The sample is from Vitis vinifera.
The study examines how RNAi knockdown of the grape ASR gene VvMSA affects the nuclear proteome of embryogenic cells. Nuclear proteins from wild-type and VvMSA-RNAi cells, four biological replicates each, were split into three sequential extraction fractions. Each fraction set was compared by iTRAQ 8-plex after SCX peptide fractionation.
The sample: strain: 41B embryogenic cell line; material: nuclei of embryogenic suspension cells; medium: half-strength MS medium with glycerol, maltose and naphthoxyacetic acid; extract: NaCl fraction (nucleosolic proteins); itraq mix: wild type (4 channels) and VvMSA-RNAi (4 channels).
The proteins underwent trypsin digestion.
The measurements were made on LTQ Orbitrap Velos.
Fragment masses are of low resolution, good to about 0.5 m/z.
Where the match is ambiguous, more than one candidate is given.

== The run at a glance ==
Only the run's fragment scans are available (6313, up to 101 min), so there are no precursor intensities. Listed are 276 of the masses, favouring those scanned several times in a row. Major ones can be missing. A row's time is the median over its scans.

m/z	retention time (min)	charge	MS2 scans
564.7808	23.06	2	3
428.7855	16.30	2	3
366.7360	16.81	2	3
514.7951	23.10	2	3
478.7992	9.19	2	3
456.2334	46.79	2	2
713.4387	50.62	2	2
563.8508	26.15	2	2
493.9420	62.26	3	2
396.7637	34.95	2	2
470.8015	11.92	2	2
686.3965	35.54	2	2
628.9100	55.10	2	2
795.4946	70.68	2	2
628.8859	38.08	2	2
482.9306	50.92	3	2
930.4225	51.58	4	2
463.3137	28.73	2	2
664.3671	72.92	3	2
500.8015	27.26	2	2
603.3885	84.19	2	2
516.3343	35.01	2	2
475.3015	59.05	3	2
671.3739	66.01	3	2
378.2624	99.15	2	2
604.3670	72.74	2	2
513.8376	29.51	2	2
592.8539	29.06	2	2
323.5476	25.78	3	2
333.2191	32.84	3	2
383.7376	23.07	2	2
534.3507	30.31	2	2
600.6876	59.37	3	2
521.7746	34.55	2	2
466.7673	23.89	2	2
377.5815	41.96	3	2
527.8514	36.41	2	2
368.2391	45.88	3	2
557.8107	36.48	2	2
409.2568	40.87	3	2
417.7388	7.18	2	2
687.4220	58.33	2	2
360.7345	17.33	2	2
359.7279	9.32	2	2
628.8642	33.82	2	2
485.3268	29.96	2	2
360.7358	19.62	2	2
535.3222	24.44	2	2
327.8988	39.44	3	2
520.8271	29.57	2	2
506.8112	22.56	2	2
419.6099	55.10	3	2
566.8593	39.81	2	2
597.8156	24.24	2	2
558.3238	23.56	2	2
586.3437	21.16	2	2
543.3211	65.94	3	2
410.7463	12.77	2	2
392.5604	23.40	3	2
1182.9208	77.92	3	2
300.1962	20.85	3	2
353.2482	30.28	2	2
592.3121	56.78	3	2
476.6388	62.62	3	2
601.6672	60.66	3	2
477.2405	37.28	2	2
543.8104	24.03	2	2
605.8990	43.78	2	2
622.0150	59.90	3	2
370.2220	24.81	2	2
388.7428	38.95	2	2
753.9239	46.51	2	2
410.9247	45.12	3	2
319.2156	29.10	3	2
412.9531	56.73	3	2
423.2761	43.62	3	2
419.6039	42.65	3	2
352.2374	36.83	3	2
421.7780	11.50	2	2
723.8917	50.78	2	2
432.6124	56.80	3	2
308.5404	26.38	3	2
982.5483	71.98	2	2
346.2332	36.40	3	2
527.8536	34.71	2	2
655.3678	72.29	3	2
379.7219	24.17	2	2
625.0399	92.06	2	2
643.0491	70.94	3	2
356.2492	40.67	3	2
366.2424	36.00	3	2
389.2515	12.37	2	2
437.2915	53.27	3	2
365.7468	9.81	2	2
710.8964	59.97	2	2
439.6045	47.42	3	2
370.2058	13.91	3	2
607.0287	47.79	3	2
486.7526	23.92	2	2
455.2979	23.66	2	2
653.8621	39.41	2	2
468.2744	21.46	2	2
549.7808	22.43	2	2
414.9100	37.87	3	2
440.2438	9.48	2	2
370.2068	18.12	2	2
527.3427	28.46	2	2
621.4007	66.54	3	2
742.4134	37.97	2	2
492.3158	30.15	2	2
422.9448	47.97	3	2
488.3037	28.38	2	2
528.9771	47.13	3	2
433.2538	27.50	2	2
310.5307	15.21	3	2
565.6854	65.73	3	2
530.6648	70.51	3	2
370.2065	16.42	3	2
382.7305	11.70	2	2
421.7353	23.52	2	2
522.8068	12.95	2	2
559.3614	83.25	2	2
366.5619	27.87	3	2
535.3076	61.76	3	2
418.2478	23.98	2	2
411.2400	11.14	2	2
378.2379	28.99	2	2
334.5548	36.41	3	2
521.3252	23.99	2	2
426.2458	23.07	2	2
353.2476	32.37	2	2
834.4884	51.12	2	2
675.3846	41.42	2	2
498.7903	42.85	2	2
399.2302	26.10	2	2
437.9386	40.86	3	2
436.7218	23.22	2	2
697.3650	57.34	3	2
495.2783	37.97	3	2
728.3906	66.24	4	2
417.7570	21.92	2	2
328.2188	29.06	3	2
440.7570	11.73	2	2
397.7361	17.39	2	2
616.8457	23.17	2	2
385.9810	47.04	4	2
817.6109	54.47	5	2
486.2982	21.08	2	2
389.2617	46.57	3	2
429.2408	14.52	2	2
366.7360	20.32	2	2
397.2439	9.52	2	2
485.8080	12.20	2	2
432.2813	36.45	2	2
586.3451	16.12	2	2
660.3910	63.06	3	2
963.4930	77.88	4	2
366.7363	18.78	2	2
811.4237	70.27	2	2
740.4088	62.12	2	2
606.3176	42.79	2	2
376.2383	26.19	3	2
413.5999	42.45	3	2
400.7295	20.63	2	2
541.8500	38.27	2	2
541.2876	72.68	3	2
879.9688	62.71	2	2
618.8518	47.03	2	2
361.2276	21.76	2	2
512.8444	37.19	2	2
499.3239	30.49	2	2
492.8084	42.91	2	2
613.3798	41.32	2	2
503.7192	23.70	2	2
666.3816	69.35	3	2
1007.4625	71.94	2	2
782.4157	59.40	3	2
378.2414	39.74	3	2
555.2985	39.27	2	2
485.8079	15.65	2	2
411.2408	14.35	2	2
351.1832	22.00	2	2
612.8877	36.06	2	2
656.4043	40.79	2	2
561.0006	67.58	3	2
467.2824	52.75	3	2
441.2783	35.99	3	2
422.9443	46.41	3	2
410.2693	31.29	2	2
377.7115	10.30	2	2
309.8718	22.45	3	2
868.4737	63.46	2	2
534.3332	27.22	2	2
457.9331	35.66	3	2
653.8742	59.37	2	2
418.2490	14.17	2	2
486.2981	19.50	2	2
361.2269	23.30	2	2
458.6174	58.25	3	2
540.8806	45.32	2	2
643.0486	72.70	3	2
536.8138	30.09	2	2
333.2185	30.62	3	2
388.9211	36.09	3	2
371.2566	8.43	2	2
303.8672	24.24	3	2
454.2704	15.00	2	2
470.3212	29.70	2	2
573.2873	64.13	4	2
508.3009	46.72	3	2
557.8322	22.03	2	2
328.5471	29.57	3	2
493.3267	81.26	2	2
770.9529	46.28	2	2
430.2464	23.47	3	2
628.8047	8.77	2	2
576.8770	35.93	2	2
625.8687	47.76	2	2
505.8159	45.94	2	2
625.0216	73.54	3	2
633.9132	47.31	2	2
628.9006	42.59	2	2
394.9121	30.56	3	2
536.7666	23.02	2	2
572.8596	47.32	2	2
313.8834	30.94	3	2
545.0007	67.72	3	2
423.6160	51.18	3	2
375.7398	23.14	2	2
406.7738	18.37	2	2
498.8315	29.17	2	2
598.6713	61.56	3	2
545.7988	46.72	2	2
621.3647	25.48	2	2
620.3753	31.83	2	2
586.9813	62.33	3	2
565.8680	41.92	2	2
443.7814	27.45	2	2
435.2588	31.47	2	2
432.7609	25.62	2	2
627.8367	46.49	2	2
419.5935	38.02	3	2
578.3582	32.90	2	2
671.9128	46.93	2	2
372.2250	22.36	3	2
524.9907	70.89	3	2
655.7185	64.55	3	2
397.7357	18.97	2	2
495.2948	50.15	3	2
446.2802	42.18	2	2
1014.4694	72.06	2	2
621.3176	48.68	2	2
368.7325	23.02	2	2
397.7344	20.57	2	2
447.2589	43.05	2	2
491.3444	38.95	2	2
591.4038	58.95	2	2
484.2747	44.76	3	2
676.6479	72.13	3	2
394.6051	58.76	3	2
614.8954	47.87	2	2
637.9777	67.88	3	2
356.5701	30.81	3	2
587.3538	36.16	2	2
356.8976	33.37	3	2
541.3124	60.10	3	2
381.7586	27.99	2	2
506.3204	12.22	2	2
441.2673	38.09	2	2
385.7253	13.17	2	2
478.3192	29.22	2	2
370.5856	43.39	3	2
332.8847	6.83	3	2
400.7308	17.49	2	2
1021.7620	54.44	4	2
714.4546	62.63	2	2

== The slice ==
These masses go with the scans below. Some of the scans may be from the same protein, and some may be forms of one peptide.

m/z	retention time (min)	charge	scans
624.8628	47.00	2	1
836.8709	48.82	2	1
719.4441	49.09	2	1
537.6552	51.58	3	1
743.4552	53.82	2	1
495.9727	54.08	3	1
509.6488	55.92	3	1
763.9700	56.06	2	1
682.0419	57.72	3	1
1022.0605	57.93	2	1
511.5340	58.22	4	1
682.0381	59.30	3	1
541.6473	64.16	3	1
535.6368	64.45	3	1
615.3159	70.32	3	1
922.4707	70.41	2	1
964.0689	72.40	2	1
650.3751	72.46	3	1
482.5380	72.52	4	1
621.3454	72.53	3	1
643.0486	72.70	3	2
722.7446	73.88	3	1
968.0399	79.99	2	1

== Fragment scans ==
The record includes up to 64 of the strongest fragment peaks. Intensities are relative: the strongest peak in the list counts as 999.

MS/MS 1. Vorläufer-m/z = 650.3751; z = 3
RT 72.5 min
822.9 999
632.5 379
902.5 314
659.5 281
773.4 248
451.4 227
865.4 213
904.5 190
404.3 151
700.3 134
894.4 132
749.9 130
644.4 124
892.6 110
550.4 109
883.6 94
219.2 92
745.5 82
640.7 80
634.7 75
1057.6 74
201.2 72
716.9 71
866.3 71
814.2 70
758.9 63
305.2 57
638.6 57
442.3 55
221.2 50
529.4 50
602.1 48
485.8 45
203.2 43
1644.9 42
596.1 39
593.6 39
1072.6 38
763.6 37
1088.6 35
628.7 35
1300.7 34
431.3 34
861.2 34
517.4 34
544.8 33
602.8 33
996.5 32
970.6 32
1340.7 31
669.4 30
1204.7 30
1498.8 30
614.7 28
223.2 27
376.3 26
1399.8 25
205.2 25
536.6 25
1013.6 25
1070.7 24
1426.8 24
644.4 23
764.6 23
Labelled peaks:
a1: 376.3
b1: 404.3
y5(2+): 442.3
y1: 451.4
y6(2+): 485.8
b2: 517.4
y7(2+): 529.4
y2: 550.4
y8(2+): 602.8
b3: 632.5
precursor-18(3+): 644.4
y9(2+): 659.5
b10(2+): 700.3
y10(2+): 716.9
b4: 745.5
b11(2+): 749.9
y11(2+): 773.4
y5: 883.6
b5: 892.6
y6: 970.6
y7: 1057.6
y8: 1204.7
b9: 1300.7
b10: 1399.8
b11: 1498.8
Possible identities:
1. (itraq8)-VIDLFSSPDVVK(itraq8) + a sodium ion in place of a proton (+21.982 Da) (site open) (very likely, 90%)
From: Small ribosomal subunit protein uS10 (RPS20B_0, A0A438DIH2)

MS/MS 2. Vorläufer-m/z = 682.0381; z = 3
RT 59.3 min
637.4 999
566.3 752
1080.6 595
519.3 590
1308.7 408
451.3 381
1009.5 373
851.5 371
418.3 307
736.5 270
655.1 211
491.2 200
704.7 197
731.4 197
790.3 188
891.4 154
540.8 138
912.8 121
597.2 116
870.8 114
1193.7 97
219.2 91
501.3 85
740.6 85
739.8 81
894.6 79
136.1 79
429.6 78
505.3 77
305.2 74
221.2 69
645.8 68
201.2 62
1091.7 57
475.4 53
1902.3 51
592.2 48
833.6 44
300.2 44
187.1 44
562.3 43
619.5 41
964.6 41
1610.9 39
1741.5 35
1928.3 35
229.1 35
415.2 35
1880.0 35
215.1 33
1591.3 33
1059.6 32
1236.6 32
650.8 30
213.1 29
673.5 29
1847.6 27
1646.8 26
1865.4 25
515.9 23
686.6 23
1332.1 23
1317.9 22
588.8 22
Labelled peaks:
imm. Y: 136.1
b1: 418.3
y1: 451.3
b2-18: 501.3
b6(2+): 505.3
b2: 519.3
b7(2+): 540.8
y2: 566.3
b8(2+): 597.2
y3-18: 619.5
y3: 637.4
b9-18(2+): 645.8
b9(2+): 655.1
b10(2+): 704.7
b4: 731.4
y4: 736.5
b11(2+): 739.8
y5-18: 833.6
y5: 851.5
b5: 894.6
y6: 964.6
b6: 1009.5
b7: 1080.6
b8: 1193.7
b9: 1308.7
Possible identities:
1. (itraq8)-LTPDYDALDVAN(deam)K(itraq8) (near certain, 99%)
From: 60S ribosomal protein L23a (RPL23A_8, A0A438JXL6)

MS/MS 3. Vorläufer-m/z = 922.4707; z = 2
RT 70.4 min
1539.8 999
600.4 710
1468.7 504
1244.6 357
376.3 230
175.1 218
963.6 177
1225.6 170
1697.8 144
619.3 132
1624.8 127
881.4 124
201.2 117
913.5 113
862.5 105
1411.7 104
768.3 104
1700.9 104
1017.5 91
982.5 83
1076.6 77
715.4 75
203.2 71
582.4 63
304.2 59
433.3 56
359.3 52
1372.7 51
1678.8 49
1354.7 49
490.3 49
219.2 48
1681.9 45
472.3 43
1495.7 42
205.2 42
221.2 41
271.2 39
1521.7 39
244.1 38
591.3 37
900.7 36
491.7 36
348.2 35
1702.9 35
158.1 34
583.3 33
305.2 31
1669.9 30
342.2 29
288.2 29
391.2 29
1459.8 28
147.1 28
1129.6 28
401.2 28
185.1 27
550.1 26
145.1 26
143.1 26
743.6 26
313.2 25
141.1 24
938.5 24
Labelled peaks:
y1-17: 158.1
y1: 175.1
y2-17: 271.2
y2: 288.2
y3-17: 342.2
a1: 348.2
y3: 359.3
b1: 376.3
b2: 433.3
b3: 490.3
y5-18: 582.4
a4: 591.3
y5: 600.4
b4: 619.3
y6: 715.4
b5: 768.3
y7: 862.5
b6: 881.4
precursor-18(2+): 913.5
y8: 963.6
b7: 982.5
y9: 1076.6
b8: 1129.6
y10: 1225.6
b9: 1244.6
b10: 1372.7
y12: 1411.7
y13: 1468.7
b12-17: 1539.8
b13: 1669.9
Possible identities:
1. (itraq8)-AGGEC(mmts)LTFDQLALR (near certain, 99%)
From: 60S ribosomal protein L18-2 (RPL18B_1, A0A438IMC0)

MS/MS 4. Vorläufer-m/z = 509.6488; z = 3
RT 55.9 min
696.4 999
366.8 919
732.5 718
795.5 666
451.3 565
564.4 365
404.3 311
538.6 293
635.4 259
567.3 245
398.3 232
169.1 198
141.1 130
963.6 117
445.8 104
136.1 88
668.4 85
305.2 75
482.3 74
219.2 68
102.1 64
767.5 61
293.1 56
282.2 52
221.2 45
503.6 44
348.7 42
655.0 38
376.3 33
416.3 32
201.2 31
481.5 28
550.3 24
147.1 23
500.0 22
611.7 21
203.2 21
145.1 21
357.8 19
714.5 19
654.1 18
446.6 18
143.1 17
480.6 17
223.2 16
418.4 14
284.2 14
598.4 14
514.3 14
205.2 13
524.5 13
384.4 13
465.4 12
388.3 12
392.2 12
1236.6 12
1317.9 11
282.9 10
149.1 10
Labelled peaks:
imm. Y: 136.1
b3(2+): 348.7
y4(2+): 366.8
a1: 376.3
b4(2+): 398.3
b1: 404.3
y5(2+): 416.3
y1: 451.3
b6(2+): 482.3
b7(2+): 538.6
b2-17: 550.3
y2: 564.4
b2: 567.3
y3: 635.4
a3: 668.4
b3: 696.4
y4: 732.5
b4: 795.5
b6: 963.6
Possible identities:
1. (itraq8)-VYEVPALK(itraq8) (near certain, 99%)
From: 60S ribosomal protein L18-2 (RPL18B_1, A0A438IMC0)

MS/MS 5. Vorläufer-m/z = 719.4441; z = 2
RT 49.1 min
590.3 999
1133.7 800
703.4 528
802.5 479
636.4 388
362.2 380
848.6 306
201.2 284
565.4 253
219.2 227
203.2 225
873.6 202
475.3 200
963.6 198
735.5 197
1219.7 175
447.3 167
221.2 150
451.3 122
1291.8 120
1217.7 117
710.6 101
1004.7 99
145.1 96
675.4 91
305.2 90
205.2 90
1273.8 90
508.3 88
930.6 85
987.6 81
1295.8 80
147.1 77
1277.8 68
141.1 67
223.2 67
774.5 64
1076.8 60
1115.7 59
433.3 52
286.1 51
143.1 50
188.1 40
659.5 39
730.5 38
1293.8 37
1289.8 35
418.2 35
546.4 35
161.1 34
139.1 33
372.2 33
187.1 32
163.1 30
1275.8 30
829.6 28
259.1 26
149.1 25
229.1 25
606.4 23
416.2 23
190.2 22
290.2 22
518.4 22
Labelled peaks:
b1: 362.2
y1-18: 433.3
a2: 447.3
y1: 451.3
b2: 475.3
y2: 508.3
y3: 565.4
b3: 590.3
y4: 636.4
a4: 675.4
b4: 703.4
precursor-18(2+): 710.6
y5: 735.5
a5: 774.5
b5: 802.5
y6: 848.6
b6: 873.6
b7: 930.6
y7: 963.6
b8: 987.6
y8: 1076.8
Possible identities:
1. (itraq8)-GIDLVAGGK(itraq8) (near certain, 99%)
From: 60S ribosomal protein L18-2 (RPL18B_1, A0A438IMC0)

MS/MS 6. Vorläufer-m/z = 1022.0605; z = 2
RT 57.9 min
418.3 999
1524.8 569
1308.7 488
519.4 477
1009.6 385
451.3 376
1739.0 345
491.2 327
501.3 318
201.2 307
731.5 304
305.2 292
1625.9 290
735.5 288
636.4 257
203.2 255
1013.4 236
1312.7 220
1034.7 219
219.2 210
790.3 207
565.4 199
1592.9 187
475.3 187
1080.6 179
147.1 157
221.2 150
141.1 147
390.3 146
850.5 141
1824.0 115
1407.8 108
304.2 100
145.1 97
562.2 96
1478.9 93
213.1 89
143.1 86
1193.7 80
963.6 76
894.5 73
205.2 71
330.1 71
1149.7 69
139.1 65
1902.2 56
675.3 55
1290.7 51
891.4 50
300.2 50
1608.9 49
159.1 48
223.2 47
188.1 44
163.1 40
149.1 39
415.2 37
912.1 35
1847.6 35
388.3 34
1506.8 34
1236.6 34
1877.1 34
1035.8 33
Relative to scan 2, this peptide measures about 0.99 Da lighter. The peaks in common include scan 2's b2, b4, b5, b6, b7, b8, b9 and y1.
Labelled peaks:
a1: 390.3
b1: 418.3
y1: 451.3
a2: 491.2
b2-18: 501.3
b2: 519.4
y2: 565.4
y3: 636.4
b4: 731.5
y4: 735.5
y5: 850.5
b5: 894.5
y6: 963.6
b6: 1009.6
y7: 1034.7
y7 13C: 1035.8
b7: 1080.6
y8: 1149.7
b8: 1193.7
b9-18: 1290.7
b9: 1308.7
y9: 1312.7
b10: 1407.8
b11: 1478.9
y11-18: 1506.8
y11: 1524.8
b12: 1592.9
y12-17: 1608.9
y12: 1625.9
Possible identities:
1. (itraq8)-LTPDYDALDVANK(itraq8) (near certain, 99%)
From: 60S ribosomal protein L23a (RPL23A_8, A0A438JXL6)

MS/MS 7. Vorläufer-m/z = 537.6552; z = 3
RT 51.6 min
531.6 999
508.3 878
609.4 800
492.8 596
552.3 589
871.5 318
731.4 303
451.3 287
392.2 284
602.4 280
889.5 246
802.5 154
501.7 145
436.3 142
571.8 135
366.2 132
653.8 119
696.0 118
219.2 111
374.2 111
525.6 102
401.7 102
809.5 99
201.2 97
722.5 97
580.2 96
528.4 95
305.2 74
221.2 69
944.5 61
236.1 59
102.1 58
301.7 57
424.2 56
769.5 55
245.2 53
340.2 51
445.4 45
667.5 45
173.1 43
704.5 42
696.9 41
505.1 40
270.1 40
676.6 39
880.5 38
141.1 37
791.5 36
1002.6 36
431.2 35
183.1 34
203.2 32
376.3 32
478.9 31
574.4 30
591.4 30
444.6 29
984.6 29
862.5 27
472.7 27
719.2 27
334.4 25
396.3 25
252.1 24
Labelled peaks:
y3(2+): 305.2
b4(2+): 366.2
b1: 392.2
b5(2+): 401.7
b6-18(2+): 436.3
b6(2+): 445.4
y1: 451.3
b7-18(2+): 492.8
b7(2+): 501.7
y2: 508.3
precursor-18(3+): 531.6
b8(2+): 552.3
b9-18(2+): 571.8
a3: 574.4
y3-18: 591.4
b3: 602.4
y3: 609.4
y4-18: 704.5
y4: 722.5
b4: 731.4
y5-18: 791.5
b5: 802.5
y5: 809.5
y6-18: 862.5
b6-18: 871.5
y6: 880.5
b6: 889.5
b7-18: 984.6
b7: 1002.6
Possible identities:
1. (itraq8)-SPLEASLTGK(itraq8) (near certain, 99%)
From: RNA polymerase Rpb4/RPC9 core domain-containing protein (VitviT2T_014735, A0ABY9CLA2)

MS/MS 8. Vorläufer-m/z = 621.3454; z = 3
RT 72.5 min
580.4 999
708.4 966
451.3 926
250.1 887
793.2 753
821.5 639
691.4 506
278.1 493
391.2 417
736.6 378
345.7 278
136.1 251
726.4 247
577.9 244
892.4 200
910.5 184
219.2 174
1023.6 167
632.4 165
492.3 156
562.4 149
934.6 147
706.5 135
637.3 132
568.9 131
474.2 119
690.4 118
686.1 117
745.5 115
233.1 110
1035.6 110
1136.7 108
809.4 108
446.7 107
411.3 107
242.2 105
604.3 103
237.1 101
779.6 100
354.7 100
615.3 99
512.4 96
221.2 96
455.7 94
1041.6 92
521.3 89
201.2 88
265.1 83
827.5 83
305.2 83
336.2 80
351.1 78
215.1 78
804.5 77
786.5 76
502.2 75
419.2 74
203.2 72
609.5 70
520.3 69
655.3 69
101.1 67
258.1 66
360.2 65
Labelled peaks:
imm. Y: 136.1
a2: 250.1
b2: 278.1
y3(2+) or b6-18(2+): 354.7
b3: 391.2
y4(2+): 411.3
y1: 451.3
b8-18(2+): 455.7
b4-18: 474.2
b4: 492.3
b9-18(2+): 512.4
b9(2+): 521.3
y2-18: 562.4
y7(2+) or b10-18(2+): 568.9
b10(2+): 577.9
y2: 580.4
y8(2+): 604.3
precursor-18(3+): 615.3
b5-18: 637.3
b5: 655.3
y9(2+): 686.1
y3-18: 690.4
y3-17: 691.4
b12(2+): 706.5
y3: 708.4
b6: 726.4
y10(2+): 736.6
y11(2+): 793.2
y4-17: 804.5
b7-18: 809.4
y4: 821.5
b7: 827.5
b8-18: 910.5
y5: 934.6
b9-18: 1023.6
y6: 1035.6
b9: 1041.6
y7: 1136.7
Possible identities:
1. NYITYATTLLQEK(itraq8) (near certain, 99%)
From: DNA/RNA-binding protein Alba-like domain-containing protein (VIT_07s0031g02040, D7SWA4)

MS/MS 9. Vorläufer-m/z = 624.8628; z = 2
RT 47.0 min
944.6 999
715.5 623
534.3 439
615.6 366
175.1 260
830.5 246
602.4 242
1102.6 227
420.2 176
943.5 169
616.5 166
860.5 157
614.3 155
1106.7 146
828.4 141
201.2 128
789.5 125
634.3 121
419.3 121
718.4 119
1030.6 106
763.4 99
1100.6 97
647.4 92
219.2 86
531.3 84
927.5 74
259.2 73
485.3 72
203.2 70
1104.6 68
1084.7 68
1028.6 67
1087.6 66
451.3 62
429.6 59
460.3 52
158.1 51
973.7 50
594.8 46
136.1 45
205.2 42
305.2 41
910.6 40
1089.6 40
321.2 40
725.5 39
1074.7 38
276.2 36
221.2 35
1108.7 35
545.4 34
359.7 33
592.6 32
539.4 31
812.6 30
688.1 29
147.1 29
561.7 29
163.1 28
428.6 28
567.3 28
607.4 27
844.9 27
Labelled peaks:
y1-17: 158.1
y1: 175.1
y2-17: 259.2
y2: 276.2
b1: 419.3
y4: 460.3
y5: 531.3
b2: 534.3
y6: 602.4
precursor-18(2+): 615.6
b3: 647.4
y7: 715.5
b4: 718.4
b5: 789.5
y8-18: 812.6
y8: 830.5
b6: 860.5
b7: 973.7
b8: 1074.7
Possible identities:
1. (itraq8)-NDIAAAITR (near certain, 99%)
From: Core Histone H2A/H2B/H3 domain-containing protein (VITISV_041916, A5B819)

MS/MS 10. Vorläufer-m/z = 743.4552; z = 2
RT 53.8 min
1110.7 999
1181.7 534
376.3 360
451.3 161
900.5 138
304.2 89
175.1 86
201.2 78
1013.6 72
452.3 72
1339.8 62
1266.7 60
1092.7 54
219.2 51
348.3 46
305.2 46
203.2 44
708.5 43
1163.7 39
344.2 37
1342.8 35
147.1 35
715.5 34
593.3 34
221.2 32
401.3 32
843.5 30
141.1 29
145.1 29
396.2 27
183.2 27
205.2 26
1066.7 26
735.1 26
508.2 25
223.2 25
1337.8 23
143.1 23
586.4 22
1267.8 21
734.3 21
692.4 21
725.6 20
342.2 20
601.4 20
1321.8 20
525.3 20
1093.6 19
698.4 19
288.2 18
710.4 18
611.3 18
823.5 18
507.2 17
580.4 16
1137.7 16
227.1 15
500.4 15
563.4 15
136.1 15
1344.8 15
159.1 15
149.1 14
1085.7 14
Labelled peaks:
y1: 175.1
y2: 288.2
a1: 348.3
b1: 376.3
y3: 401.3
y4: 500.4
b3: 586.4
y6: 715.5
y7: 843.5
y8: 900.5
y9: 1013.6
y10-18: 1092.7
y10: 1110.7
b9-17: 1181.7
Possible identities:
1. (itraq8)-APLGQNTVLLR (near certain, 99%)
From: 60S ribosomal protein L18-2 (RPL18B_1, A0A438IMC0)

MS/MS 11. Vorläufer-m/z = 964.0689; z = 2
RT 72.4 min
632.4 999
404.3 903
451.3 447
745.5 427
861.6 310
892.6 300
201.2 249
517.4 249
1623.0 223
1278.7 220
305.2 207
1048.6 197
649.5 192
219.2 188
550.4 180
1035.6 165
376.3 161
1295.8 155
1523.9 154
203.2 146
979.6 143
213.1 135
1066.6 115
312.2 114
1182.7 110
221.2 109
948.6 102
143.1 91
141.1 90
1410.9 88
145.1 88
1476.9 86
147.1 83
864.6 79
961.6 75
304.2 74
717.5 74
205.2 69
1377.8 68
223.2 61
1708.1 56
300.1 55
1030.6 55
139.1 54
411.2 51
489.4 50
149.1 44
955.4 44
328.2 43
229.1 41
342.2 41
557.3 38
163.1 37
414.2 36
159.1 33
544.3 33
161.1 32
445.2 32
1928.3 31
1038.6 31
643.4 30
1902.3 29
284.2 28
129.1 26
Relative to scan 1, the neutral mass is about 21.98 Da lighter. Recurring here: scan 1's b1, b2, b3, b4, b5, y1 and y2. Shifted by that mass: scan 1's b9 to 1278.7, b10 to 1377.8, b11 to 1476.9, y5 to 861.6, y6 to 948.6.
Labelled peaks:
a1: 376.3
b1: 404.3
y1: 451.3
a2: 489.4
b2: 517.4
y2: 550.4
b3: 632.4
y3: 649.5
a4: 717.5
b4: 745.5
y5: 861.6
a5: 864.6
b5: 892.6
y6: 948.6
b6-18: 961.6
b6: 979.6
y7: 1035.6
a7: 1038.6
b7-18: 1048.6
b7: 1066.6
y8: 1182.7
b9: 1278.7
y9: 1295.8
b10: 1377.8
y10: 1410.9
b11: 1476.9
y11: 1523.9
Possible identities:
1. (itraq8)-VIDLFSSPDVVK(itraq8) (near certain, 99%)
From: Small ribosomal subunit protein uS10 (RPS20B_0, A0A438DIH2)

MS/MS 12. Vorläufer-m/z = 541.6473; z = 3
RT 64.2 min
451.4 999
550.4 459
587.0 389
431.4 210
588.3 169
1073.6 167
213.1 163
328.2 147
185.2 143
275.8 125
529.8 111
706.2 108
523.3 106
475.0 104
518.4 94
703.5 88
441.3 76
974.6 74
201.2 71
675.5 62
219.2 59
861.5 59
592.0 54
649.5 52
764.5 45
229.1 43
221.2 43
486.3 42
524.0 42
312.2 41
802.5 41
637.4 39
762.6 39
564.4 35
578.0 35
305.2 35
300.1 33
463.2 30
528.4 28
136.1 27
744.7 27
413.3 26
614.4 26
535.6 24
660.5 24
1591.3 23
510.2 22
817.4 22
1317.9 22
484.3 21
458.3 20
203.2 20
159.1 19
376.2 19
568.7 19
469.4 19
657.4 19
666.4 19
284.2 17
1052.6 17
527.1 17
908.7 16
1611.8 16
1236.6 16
Compared with scan 11, this peptide measures about 304.20 Da lighter. The peaks in common include scan 11's y1, y2, y3 and y5. Moved by the same mass: that scan's b2 to 213.1, b3 to 328.2, b4 to 441.3, b5 to 588.3, b6 to 675.5.
Labelled peaks:
a2: 185.2
b2: 213.1
b4(2+): 221.2
y2(2+): 275.8
a3: 300.1
b3: 328.2
a4: 413.3
y5(2+): 431.4
b4: 441.3
y1: 451.4
y6(2+): 475.0
y7(2+): 518.4
b10-18(2+): 528.4
precursor-18(3+): 535.6
y2: 550.4
b11-18(2+): 578.0
b11(2+): 587.0
b5: 588.3
y8(2+): 592.0
y3: 649.5
b6: 675.5
y10(2+): 706.2
y4: 764.5
y5: 861.5
b9: 974.6
b10: 1073.6
Possible identities:
1. VIDLFSSPDVVK(itraq8) (near certain, 99%)
From: Small ribosomal subunit protein uS10 (RPS20B_0, A0A438DIH2)

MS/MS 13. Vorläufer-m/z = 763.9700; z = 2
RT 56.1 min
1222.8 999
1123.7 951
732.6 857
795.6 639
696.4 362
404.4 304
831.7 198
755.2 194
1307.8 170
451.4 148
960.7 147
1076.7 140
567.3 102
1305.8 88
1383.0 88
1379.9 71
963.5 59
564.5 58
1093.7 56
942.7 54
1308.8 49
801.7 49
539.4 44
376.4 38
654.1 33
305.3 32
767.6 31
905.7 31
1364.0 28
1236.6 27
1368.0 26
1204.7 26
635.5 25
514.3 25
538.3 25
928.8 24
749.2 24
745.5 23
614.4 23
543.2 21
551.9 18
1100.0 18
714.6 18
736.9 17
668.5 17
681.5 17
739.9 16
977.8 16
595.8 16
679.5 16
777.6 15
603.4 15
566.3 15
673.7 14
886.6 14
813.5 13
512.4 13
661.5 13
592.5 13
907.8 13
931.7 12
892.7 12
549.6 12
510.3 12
Same neutral mass as scan 4, in a different charge state and at about the same time. Recurring here: scan 4's b2, b3, b4, b6, y1, y2, y3 and y4.
Labelled peaks:
a1: 376.4
b1: 404.4
y1: 451.4
a2: 539.4
y2: 564.5
b2: 567.3
y3: 635.5
b3: 696.4
y4: 732.6
precursor-18(2+): 755.2
b4: 795.6
y5: 831.7
y6-18: 942.7
y6: 960.7
b6: 963.5
b7: 1076.7
y7: 1123.7
Possible identities:
1. (itraq8)-VYEVPALK(itraq8) (near certain, 99%)
From: 60S ribosomal protein L18-2 (RPL18B_1, A0A438IMC0)

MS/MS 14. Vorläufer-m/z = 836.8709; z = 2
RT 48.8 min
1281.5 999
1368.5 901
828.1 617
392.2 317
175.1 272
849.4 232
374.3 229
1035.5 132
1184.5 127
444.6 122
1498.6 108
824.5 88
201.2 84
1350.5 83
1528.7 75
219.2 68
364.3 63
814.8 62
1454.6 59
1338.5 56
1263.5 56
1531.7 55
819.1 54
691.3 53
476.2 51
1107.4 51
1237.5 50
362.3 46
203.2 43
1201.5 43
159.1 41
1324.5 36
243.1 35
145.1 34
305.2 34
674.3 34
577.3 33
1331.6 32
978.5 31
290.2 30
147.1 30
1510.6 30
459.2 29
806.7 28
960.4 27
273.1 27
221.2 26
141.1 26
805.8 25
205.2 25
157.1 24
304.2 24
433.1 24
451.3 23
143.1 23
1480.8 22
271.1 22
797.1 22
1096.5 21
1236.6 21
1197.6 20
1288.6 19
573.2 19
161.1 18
Labelled peaks:
y1-18: 157.1
imm. W: 159.1
y1: 175.1
y2-17: 273.1
y2: 290.2
a1: 364.3
b1: 392.2
y3-17: 459.2
y3: 476.2
y4: 577.3
y5-17: 674.3
y5: 691.3
b5: 824.5
precursor-18(2+): 828.1
y7: 849.4
y8-18: 960.4
y8: 978.5
y9: 1035.5
b8: 1096.5
y10: 1184.5
b9: 1197.6
y11-18: 1263.5
y11: 1281.5
b11-18: 1480.8
b11: 1498.6
Possible identities:
1. (itraq8)-SPC(mmts)GEGTNTWDR (near certain, 99%)
From: Small ribosomal subunit protein uS10 (RPS20B_0, A0A438DIH2)

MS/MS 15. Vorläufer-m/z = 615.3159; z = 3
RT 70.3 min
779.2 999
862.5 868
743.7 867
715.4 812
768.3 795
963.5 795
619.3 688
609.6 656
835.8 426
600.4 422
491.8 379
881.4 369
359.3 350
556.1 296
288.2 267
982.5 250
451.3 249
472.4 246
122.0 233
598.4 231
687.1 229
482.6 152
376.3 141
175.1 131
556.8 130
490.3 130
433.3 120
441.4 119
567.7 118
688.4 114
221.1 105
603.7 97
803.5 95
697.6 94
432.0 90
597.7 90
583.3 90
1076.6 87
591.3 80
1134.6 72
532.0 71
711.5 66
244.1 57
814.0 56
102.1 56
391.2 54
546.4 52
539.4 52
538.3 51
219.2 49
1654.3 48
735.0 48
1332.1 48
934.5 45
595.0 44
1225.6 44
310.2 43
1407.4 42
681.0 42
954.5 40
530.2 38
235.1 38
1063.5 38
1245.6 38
Same neutral mass as scan 3, in a different charge state and at about the same time. Recurring here: that scan's y2, y3, y5, y6, y7, y8, y9 and y10.
Labelled peaks:
y1: 175.1
y2: 288.2
b4(2+): 310.2
y3: 359.3
b1: 376.3
y7(2+): 432.0
b2: 433.3
b6(2+): 441.4
y4: 472.4
y8(2+): 482.6
b3: 490.3
b7(2+): 491.8
b8-18(2+): 556.1
y5-17: 583.3
a4: 591.3
y5: 600.4
precursor-18(3+): 609.6
b4: 619.3
b10(2+): 687.1
y12-18(2+): 697.6
y6: 715.4
b11(2+): 743.7
b5: 768.3
b12(2+): 779.2
b13(2+): 835.8
y7: 862.5
b6: 881.4
a7: 954.5
y8: 963.5
b7: 982.5
y9: 1076.6
y10: 1225.6
Possible identities:
1. (itraq8)-AGGEC(mmts)LTFDQLALR (near certain, 99%)
From: 60S ribosomal protein L18-2 (RPL18B_1, A0A438IMC0)

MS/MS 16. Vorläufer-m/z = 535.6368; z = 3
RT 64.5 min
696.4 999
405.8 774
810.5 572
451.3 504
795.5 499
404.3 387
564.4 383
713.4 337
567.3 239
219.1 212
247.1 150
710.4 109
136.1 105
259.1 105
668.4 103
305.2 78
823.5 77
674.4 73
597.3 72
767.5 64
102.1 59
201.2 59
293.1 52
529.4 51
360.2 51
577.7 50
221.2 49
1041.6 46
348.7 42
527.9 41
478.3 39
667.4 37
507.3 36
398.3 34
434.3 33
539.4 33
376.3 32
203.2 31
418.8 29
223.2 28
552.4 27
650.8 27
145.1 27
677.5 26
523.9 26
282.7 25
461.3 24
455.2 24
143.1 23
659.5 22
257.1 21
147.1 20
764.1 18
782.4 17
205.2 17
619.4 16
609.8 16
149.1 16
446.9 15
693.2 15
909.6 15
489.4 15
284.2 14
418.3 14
Labelled peaks:
imm. Y: 136.1
a1: 376.3
b4(2+): 398.3
b1: 404.3
y4(2+): 405.8
y1-17: 434.3
y1: 451.3
y5(2+): 455.2
a2: 539.4
y2: 564.4
b2: 567.3
a3: 668.4
b3: 696.4
y3: 713.4
b4: 795.5
y4: 810.5
y5: 909.6
b6: 1041.6
Possible identities:
1. (itraq8)-VYEVPC(mmts)LK(itraq8) (near certain, 98%)
From: a variant or close relative of 60S ribosomal protein L18-2 (RPL18B_1, A0A438IMC0)

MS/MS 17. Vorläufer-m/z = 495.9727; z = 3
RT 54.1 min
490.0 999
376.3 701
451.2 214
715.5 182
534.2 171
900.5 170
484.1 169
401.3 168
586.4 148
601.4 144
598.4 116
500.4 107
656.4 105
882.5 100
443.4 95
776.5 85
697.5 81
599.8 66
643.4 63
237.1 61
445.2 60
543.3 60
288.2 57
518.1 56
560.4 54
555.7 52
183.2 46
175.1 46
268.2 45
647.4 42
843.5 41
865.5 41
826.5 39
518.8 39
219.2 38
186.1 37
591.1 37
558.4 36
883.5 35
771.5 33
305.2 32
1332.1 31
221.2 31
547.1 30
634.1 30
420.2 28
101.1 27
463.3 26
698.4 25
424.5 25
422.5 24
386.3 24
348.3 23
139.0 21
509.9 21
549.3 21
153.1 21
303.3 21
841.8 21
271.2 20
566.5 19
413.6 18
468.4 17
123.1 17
The same neutral mass as scan 10, in a different charge state and at about the same time. Shared peaks include scan 10's b3, y1, y2, y3, y4, y6, y7 and y8.
Labelled peaks:
y1: 175.1
y2-17: 271.2
y2: 288.2
a1: 348.3
b1: 376.3
b5(2+): 386.3
y3: 401.3
y7(2+): 422.5
b6(2+): 443.4
y8(2+): 451.2
precursor-18(3+): 490.0
y4: 500.4
b8-18(2+): 534.2
b8(2+): 543.3
a3: 558.4
b3: 586.4
b9(2+): 599.8
y5: 601.4
b4: 643.4
b10-18(2+): 647.4
b10(2+): 656.4
y6-18: 697.5
y6: 715.5
b5: 771.5
y7-17: 826.5
y7: 843.5
y8-18: 882.5
y8: 900.5
Possible identities:
1. (itraq8)-APLGQNTVLLR (near certain, 99%)
From: 60S ribosomal protein L18-2 (RPL18B_1, A0A438IMC0)

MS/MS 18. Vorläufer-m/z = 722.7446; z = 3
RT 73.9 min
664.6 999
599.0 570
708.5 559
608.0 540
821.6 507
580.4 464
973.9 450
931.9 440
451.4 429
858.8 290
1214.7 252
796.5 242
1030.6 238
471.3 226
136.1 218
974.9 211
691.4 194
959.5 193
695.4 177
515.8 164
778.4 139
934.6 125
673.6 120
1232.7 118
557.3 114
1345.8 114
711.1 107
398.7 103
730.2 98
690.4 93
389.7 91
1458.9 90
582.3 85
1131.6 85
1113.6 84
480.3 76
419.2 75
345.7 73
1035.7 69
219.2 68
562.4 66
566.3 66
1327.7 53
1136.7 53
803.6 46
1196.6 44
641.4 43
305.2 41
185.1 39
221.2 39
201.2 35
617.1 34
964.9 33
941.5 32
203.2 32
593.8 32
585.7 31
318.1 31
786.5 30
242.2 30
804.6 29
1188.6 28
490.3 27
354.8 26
Relative to scan 8, this peptide measures about 304.20 Da heavier. Shared peaks include scan 8's y1, y2, y3, y4, y5, y6 and y7. Shifted by that mass: scan 8's b2 to 582.3, b3 to 695.4, b4 to 796.5, b5 to 959.5, b6 to 1030.6.
Labelled peaks:
imm. Y: 136.1
y3(2+): 354.8
b4(2+): 398.7
b1: 419.2
y1: 451.4
b5(2+): 480.3
b6(2+): 515.8
b7-18(2+): 557.3
y2-18: 562.4
b7(2+): 566.3
y2: 580.4
b2: 582.3
b8-18(2+): 608.0
b8(2+): 617.1
b9-18(2+): 664.6
b9(2+): 673.6
y3-18: 690.4
y3-17: 691.4
b3: 695.4
y3: 708.5
b10(2+): 730.2
b4-18: 778.4
b4: 796.5
y4-18: 803.6
y4: 821.6
b12(2+): 858.8
y5: 934.6
b5-18: 941.5
b5: 959.5
b6: 1030.6
y6: 1035.7
b7-18: 1113.6
b7: 1131.6
y7: 1136.7
b8-18: 1214.7
b8: 1232.7
b9-18: 1327.7
b9: 1345.8
b10: 1458.9
Possible identities:
1. (itraq8)-NYITYATTLLQEK(itraq8) (near certain, 99%)
From: DNA/RNA-binding protein Alba-like domain-containing protein (VIT_07s0031g02040, D7SWA4)

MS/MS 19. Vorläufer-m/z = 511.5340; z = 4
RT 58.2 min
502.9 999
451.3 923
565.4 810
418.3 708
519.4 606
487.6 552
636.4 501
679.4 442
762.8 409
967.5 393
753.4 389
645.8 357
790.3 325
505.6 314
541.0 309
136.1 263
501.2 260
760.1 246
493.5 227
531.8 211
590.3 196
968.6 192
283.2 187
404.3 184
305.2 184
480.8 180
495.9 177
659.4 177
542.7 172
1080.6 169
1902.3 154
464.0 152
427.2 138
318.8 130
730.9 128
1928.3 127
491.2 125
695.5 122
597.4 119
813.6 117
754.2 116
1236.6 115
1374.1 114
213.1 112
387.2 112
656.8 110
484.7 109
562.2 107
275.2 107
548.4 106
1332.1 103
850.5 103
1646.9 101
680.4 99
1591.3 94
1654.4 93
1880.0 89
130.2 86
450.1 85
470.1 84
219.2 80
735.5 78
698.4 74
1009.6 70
The same neutral mass as scan 6, in a different charge state and at about the same time. Recurring here: that scan's b2, b6, b7, y1, y2, y3, y4 and y5.
Labelled peaks:
imm. Y: 136.1
y2(2+): 283.2
y3(2+): 318.8
b1: 418.3
y1: 451.3
b6(2+): 505.6
b2: 519.4
b7-18(2+): 531.8
b7(2+): 541.0
y2-17: 548.4
y2: 565.4
b8(2+): 597.4
y3: 636.4
b9-18(2+): 645.8
y9(2+): 656.8
b10-18(2+): 695.5
b11-18(2+): 730.9
y4: 735.5
y11-18(2+): 754.2
y11(2+): 762.8
y12(2+): 813.6
y5: 850.5
b6: 1009.6
b7: 1080.6
Possible identities:
1. (itraq8)-LTPDYDALDVANK(itraq8) (near certain, 99%)
From: 60S ribosomal protein L23a (RPL23A_8, A0A438JXL6)

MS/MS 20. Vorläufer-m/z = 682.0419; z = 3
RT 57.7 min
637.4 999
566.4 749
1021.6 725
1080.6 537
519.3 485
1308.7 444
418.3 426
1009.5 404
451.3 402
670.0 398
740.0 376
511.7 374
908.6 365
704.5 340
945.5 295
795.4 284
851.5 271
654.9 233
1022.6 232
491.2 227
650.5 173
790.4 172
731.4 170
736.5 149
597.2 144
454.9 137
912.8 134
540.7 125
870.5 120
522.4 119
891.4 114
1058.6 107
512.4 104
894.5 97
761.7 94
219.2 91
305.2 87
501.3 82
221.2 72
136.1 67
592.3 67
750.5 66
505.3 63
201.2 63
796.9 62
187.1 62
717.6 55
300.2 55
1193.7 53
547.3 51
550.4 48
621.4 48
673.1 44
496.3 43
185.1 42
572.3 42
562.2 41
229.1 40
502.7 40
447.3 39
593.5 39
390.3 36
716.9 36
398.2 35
Same precursor as scan 2, but 2 min earlier. The peaks in common include scan 2's b9(2+), b10(2+), b11(2+), y1, y2, y3, y4 and y5.
Labelled peaks:
imm. Y: 136.1
a1: 390.3
b1: 418.3
y1: 451.3
b6-18(2+): 496.3
b2-18: 501.3
b6(2+): 505.3
b2: 519.3
b7(2+): 540.7
y2: 566.4
b8(2+): 597.2
y3: 637.4
b9(2+): 654.9
b10(2+): 704.5
b4: 731.4
y4: 736.5
b11(2+): 740.0
y5: 851.5
b5: 894.5
b6: 1009.5
b7: 1080.6
b8: 1193.7
b9: 1308.7
Possible identities:
1. (itraq8)-LTPDYDALDVAN(deam)K(itraq8) (near certain, 99%)
From: 60S ribosomal protein L23a (RPL23A_8, A0A438JXL6)

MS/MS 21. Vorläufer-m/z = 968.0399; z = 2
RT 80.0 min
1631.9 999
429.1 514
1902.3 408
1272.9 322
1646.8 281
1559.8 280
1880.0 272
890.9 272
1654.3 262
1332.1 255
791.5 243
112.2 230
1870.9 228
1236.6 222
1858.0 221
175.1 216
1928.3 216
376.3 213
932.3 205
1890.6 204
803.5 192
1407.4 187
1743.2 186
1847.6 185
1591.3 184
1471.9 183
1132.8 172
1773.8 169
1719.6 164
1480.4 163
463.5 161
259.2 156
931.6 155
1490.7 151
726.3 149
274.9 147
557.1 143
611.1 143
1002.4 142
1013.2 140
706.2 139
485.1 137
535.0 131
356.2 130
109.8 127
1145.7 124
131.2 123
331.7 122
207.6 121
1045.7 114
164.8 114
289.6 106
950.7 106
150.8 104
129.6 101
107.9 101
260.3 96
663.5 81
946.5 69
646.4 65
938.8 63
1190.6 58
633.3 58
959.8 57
Labelled peaks:
y1: 175.1
b1: 376.3
b2: 463.5
y5: 633.3
b4-17: 646.4
b4: 663.5
b5: 791.5
y7: 803.5
precursor-17(2+): 959.8
b8: 1132.8
y11: 1272.9
y14: 1559.8
b13: 1631.9
Possible identities:
1. (itraq8)-ASTVQVLEGLLESER (near certain, 99%)
From: GB1/RHD3-type G domain-containing protein (VitviT2T_015126, A0ABY9CMJ8)

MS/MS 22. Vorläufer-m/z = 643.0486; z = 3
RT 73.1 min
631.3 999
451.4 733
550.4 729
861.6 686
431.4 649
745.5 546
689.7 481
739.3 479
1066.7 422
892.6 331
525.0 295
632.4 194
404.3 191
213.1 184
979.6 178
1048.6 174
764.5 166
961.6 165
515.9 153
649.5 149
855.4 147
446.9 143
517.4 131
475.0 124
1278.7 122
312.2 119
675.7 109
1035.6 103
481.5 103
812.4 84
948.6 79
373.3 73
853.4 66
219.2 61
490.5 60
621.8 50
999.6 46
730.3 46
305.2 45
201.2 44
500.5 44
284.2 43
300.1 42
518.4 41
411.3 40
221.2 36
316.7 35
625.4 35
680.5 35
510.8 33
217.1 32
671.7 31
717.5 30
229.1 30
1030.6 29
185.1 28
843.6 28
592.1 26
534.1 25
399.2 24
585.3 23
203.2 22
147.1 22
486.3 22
Same neutral mass as scan 11, in a different charge state. Recurring here: that scan's b7, b9, y1, y2, y3, y5, y6 and y7.
Labelled peaks:
b1: 404.3
y5(2+): 431.4
b5(2+): 446.9
y1: 451.4
y6(2+): 475.0
b6-18(2+): 481.5
b6(2+): 490.5
b2: 517.4
b7-18(2+): 525.0
b7(2+): 534.1
y2: 550.4
y8(2+): 592.1
y3: 649.5
b10-18(2+): 680.5
b10(2+): 689.7
a4: 717.5
b11(2+): 739.3
b4: 745.5
y4: 764.5
y5-18: 843.6
y5: 861.6
b5: 892.6
y6: 948.6
b6-18: 961.6
b6: 979.6
y7: 1035.6
b7-18: 1048.6
b7: 1066.7
b9: 1278.7
Possible identities:
1. (itraq8)-VIDLFSSPDVVK(itraq8) (near certain, 99%)
From: Small ribosomal subunit protein uS10 (RPS20B_0, A0A438DIH2)

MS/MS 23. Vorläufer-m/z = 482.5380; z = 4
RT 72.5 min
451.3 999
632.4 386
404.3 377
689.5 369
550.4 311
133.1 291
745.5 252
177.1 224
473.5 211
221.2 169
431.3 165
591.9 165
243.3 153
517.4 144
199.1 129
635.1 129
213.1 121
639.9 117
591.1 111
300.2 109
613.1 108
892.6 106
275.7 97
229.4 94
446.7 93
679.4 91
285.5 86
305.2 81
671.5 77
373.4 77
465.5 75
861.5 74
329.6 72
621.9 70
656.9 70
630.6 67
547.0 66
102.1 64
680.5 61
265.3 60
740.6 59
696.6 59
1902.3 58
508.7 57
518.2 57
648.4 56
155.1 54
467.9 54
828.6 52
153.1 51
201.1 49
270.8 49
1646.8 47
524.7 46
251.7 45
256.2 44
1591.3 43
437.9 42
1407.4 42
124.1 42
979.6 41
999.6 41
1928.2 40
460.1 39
Same neutral mass as scan 11, at another charge and at about the same time. The peaks in common include that scan's b2, b3, b4, b5, b6, y1, y2 and y5.
Labelled peaks:
y2(2+): 275.7
b4(2+): 373.4
b1: 404.3
y5(2+): 431.3
b5(2+): 446.7
y1: 451.3
b2: 517.4
b7-18(2+): 524.7
y2: 550.4
y8(2+): 591.9
b3: 632.4
y9(2+): 648.4
b10(2+): 689.5
b4: 745.5
y5: 861.5
b5: 892.6
b6: 979.6
Possible identities:
1. (itraq8)-VIDLFSSPDVVK(itraq8) (near certain, 99%)
From: Small ribosomal subunit protein uS10 (RPS20B_0, A0A438DIH2)

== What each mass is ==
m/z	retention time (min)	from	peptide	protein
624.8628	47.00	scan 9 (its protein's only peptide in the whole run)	(itraq8)-NDIAAAITR	Core Histone H2A/H2B/H3 domain-containing protein (A5B819) (rests on one peptide)
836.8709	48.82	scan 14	(itraq8)-SPC(mmts)GEGTNTWDR	Small ribosomal subunit protein uS10 (A0A438DIH2)
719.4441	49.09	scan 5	(itraq8)-GIDLVAGGK(itraq8)	60S ribosomal protein L18-2 (A0A438IMC0)
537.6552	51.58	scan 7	(itraq8)-SPLEASLTGK(itraq8)	RNA polymerase Rpb4/RPC9 core domain-containing protein (A0ABY9CLA2)
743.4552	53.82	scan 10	(itraq8)-APLGQNTVLLR	60S ribosomal protein L18-2 (A0A438IMC0)
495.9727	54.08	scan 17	(itraq8)-APLGQNTVLLR	60S ribosomal protein L18-2 (A0A438IMC0)
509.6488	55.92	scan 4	(itraq8)-VYEVPALK(itraq8)	60S ribosomal protein L18-2 (A0A438IMC0)
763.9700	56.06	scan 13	(itraq8)-VYEVPALK(itraq8)	60S ribosomal protein L18-2 (A0A438IMC0)
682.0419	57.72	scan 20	(itraq8)-LTPDYDALDVAN(deam)K(itraq8)	60S ribosomal protein L23a (A0A438JXL6)
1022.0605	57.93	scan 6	(itraq8)-LTPDYDALDVANK(itraq8)	60S ribosomal protein L23a (A0A438JXL6)
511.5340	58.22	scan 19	(itraq8)-LTPDYDALDVANK(itraq8)	60S ribosomal protein L23a (A0A438JXL6)
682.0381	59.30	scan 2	(itraq8)-LTPDYDALDVAN(deam)K(itraq8)	60S ribosomal protein L23a (A0A438JXL6)
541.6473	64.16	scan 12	VIDLFSSPDVVK(itraq8)	Small ribosomal subunit protein uS10 (A0A438DIH2)
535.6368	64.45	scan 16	(itraq8)-VYEVPC(mmts)LK(itraq8)	a variant or close relative of 60S ribosomal protein L18-2 (A0A438IMC0)
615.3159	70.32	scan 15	(itraq8)-AGGEC(mmts)LTFDQLALR	60S ribosomal protein L18-2 (A0A438IMC0)
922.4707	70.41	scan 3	(itraq8)-AGGEC(mmts)LTFDQLALR	60S ribosomal protein L18-2 (A0A438IMC0)
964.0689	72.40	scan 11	(itraq8)-VIDLFSSPDVVK(itraq8)	Small ribosomal subunit protein uS10 (A0A438DIH2)
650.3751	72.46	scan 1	(itraq8)-VIDLFSSPDVVK(itraq8) plus a sodium ion in place of a proton (+21.982 Da), site not determined	Small ribosomal subunit protein uS10 (A0A438DIH2)
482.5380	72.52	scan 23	(itraq8)-VIDLFSSPDVVK(itraq8)	Small ribosomal subunit protein uS10 (A0A438DIH2)
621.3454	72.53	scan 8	NYITYATTLLQEK(itraq8)	DNA/RNA-binding protein Alba-like domain-containing protein (D7SWA4)
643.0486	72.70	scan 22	(itraq8)-VIDLFSSPDVVK(itraq8)	Small ribosomal subunit protein uS10 (A0A438DIH2)
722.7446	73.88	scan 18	(itraq8)-NYITYATTLLQEK(itraq8)	DNA/RNA-binding protein Alba-like domain-containing protein (D7SWA4)
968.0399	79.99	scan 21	(itraq8)-ASTVQVLEGLLESER	GB1/RHD3-type G domain-containing protein (A0ABY9CMJ8)

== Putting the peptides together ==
- Scans 1, 11, 12, 14, 22 and 23: 2 peptides of Small ribosomal subunit protein uS10 (RPS20B_0, A0A438DIH2). These scans cover residues 168-179 and 188-199 of its 219 residues.
- Scans 3, 4, 5, 10, 13, 15, 16 and 17: 5 peptides of 60S ribosomal protein L18-2 (RPL18B_1, A0A438IMC0) or of its close relatives.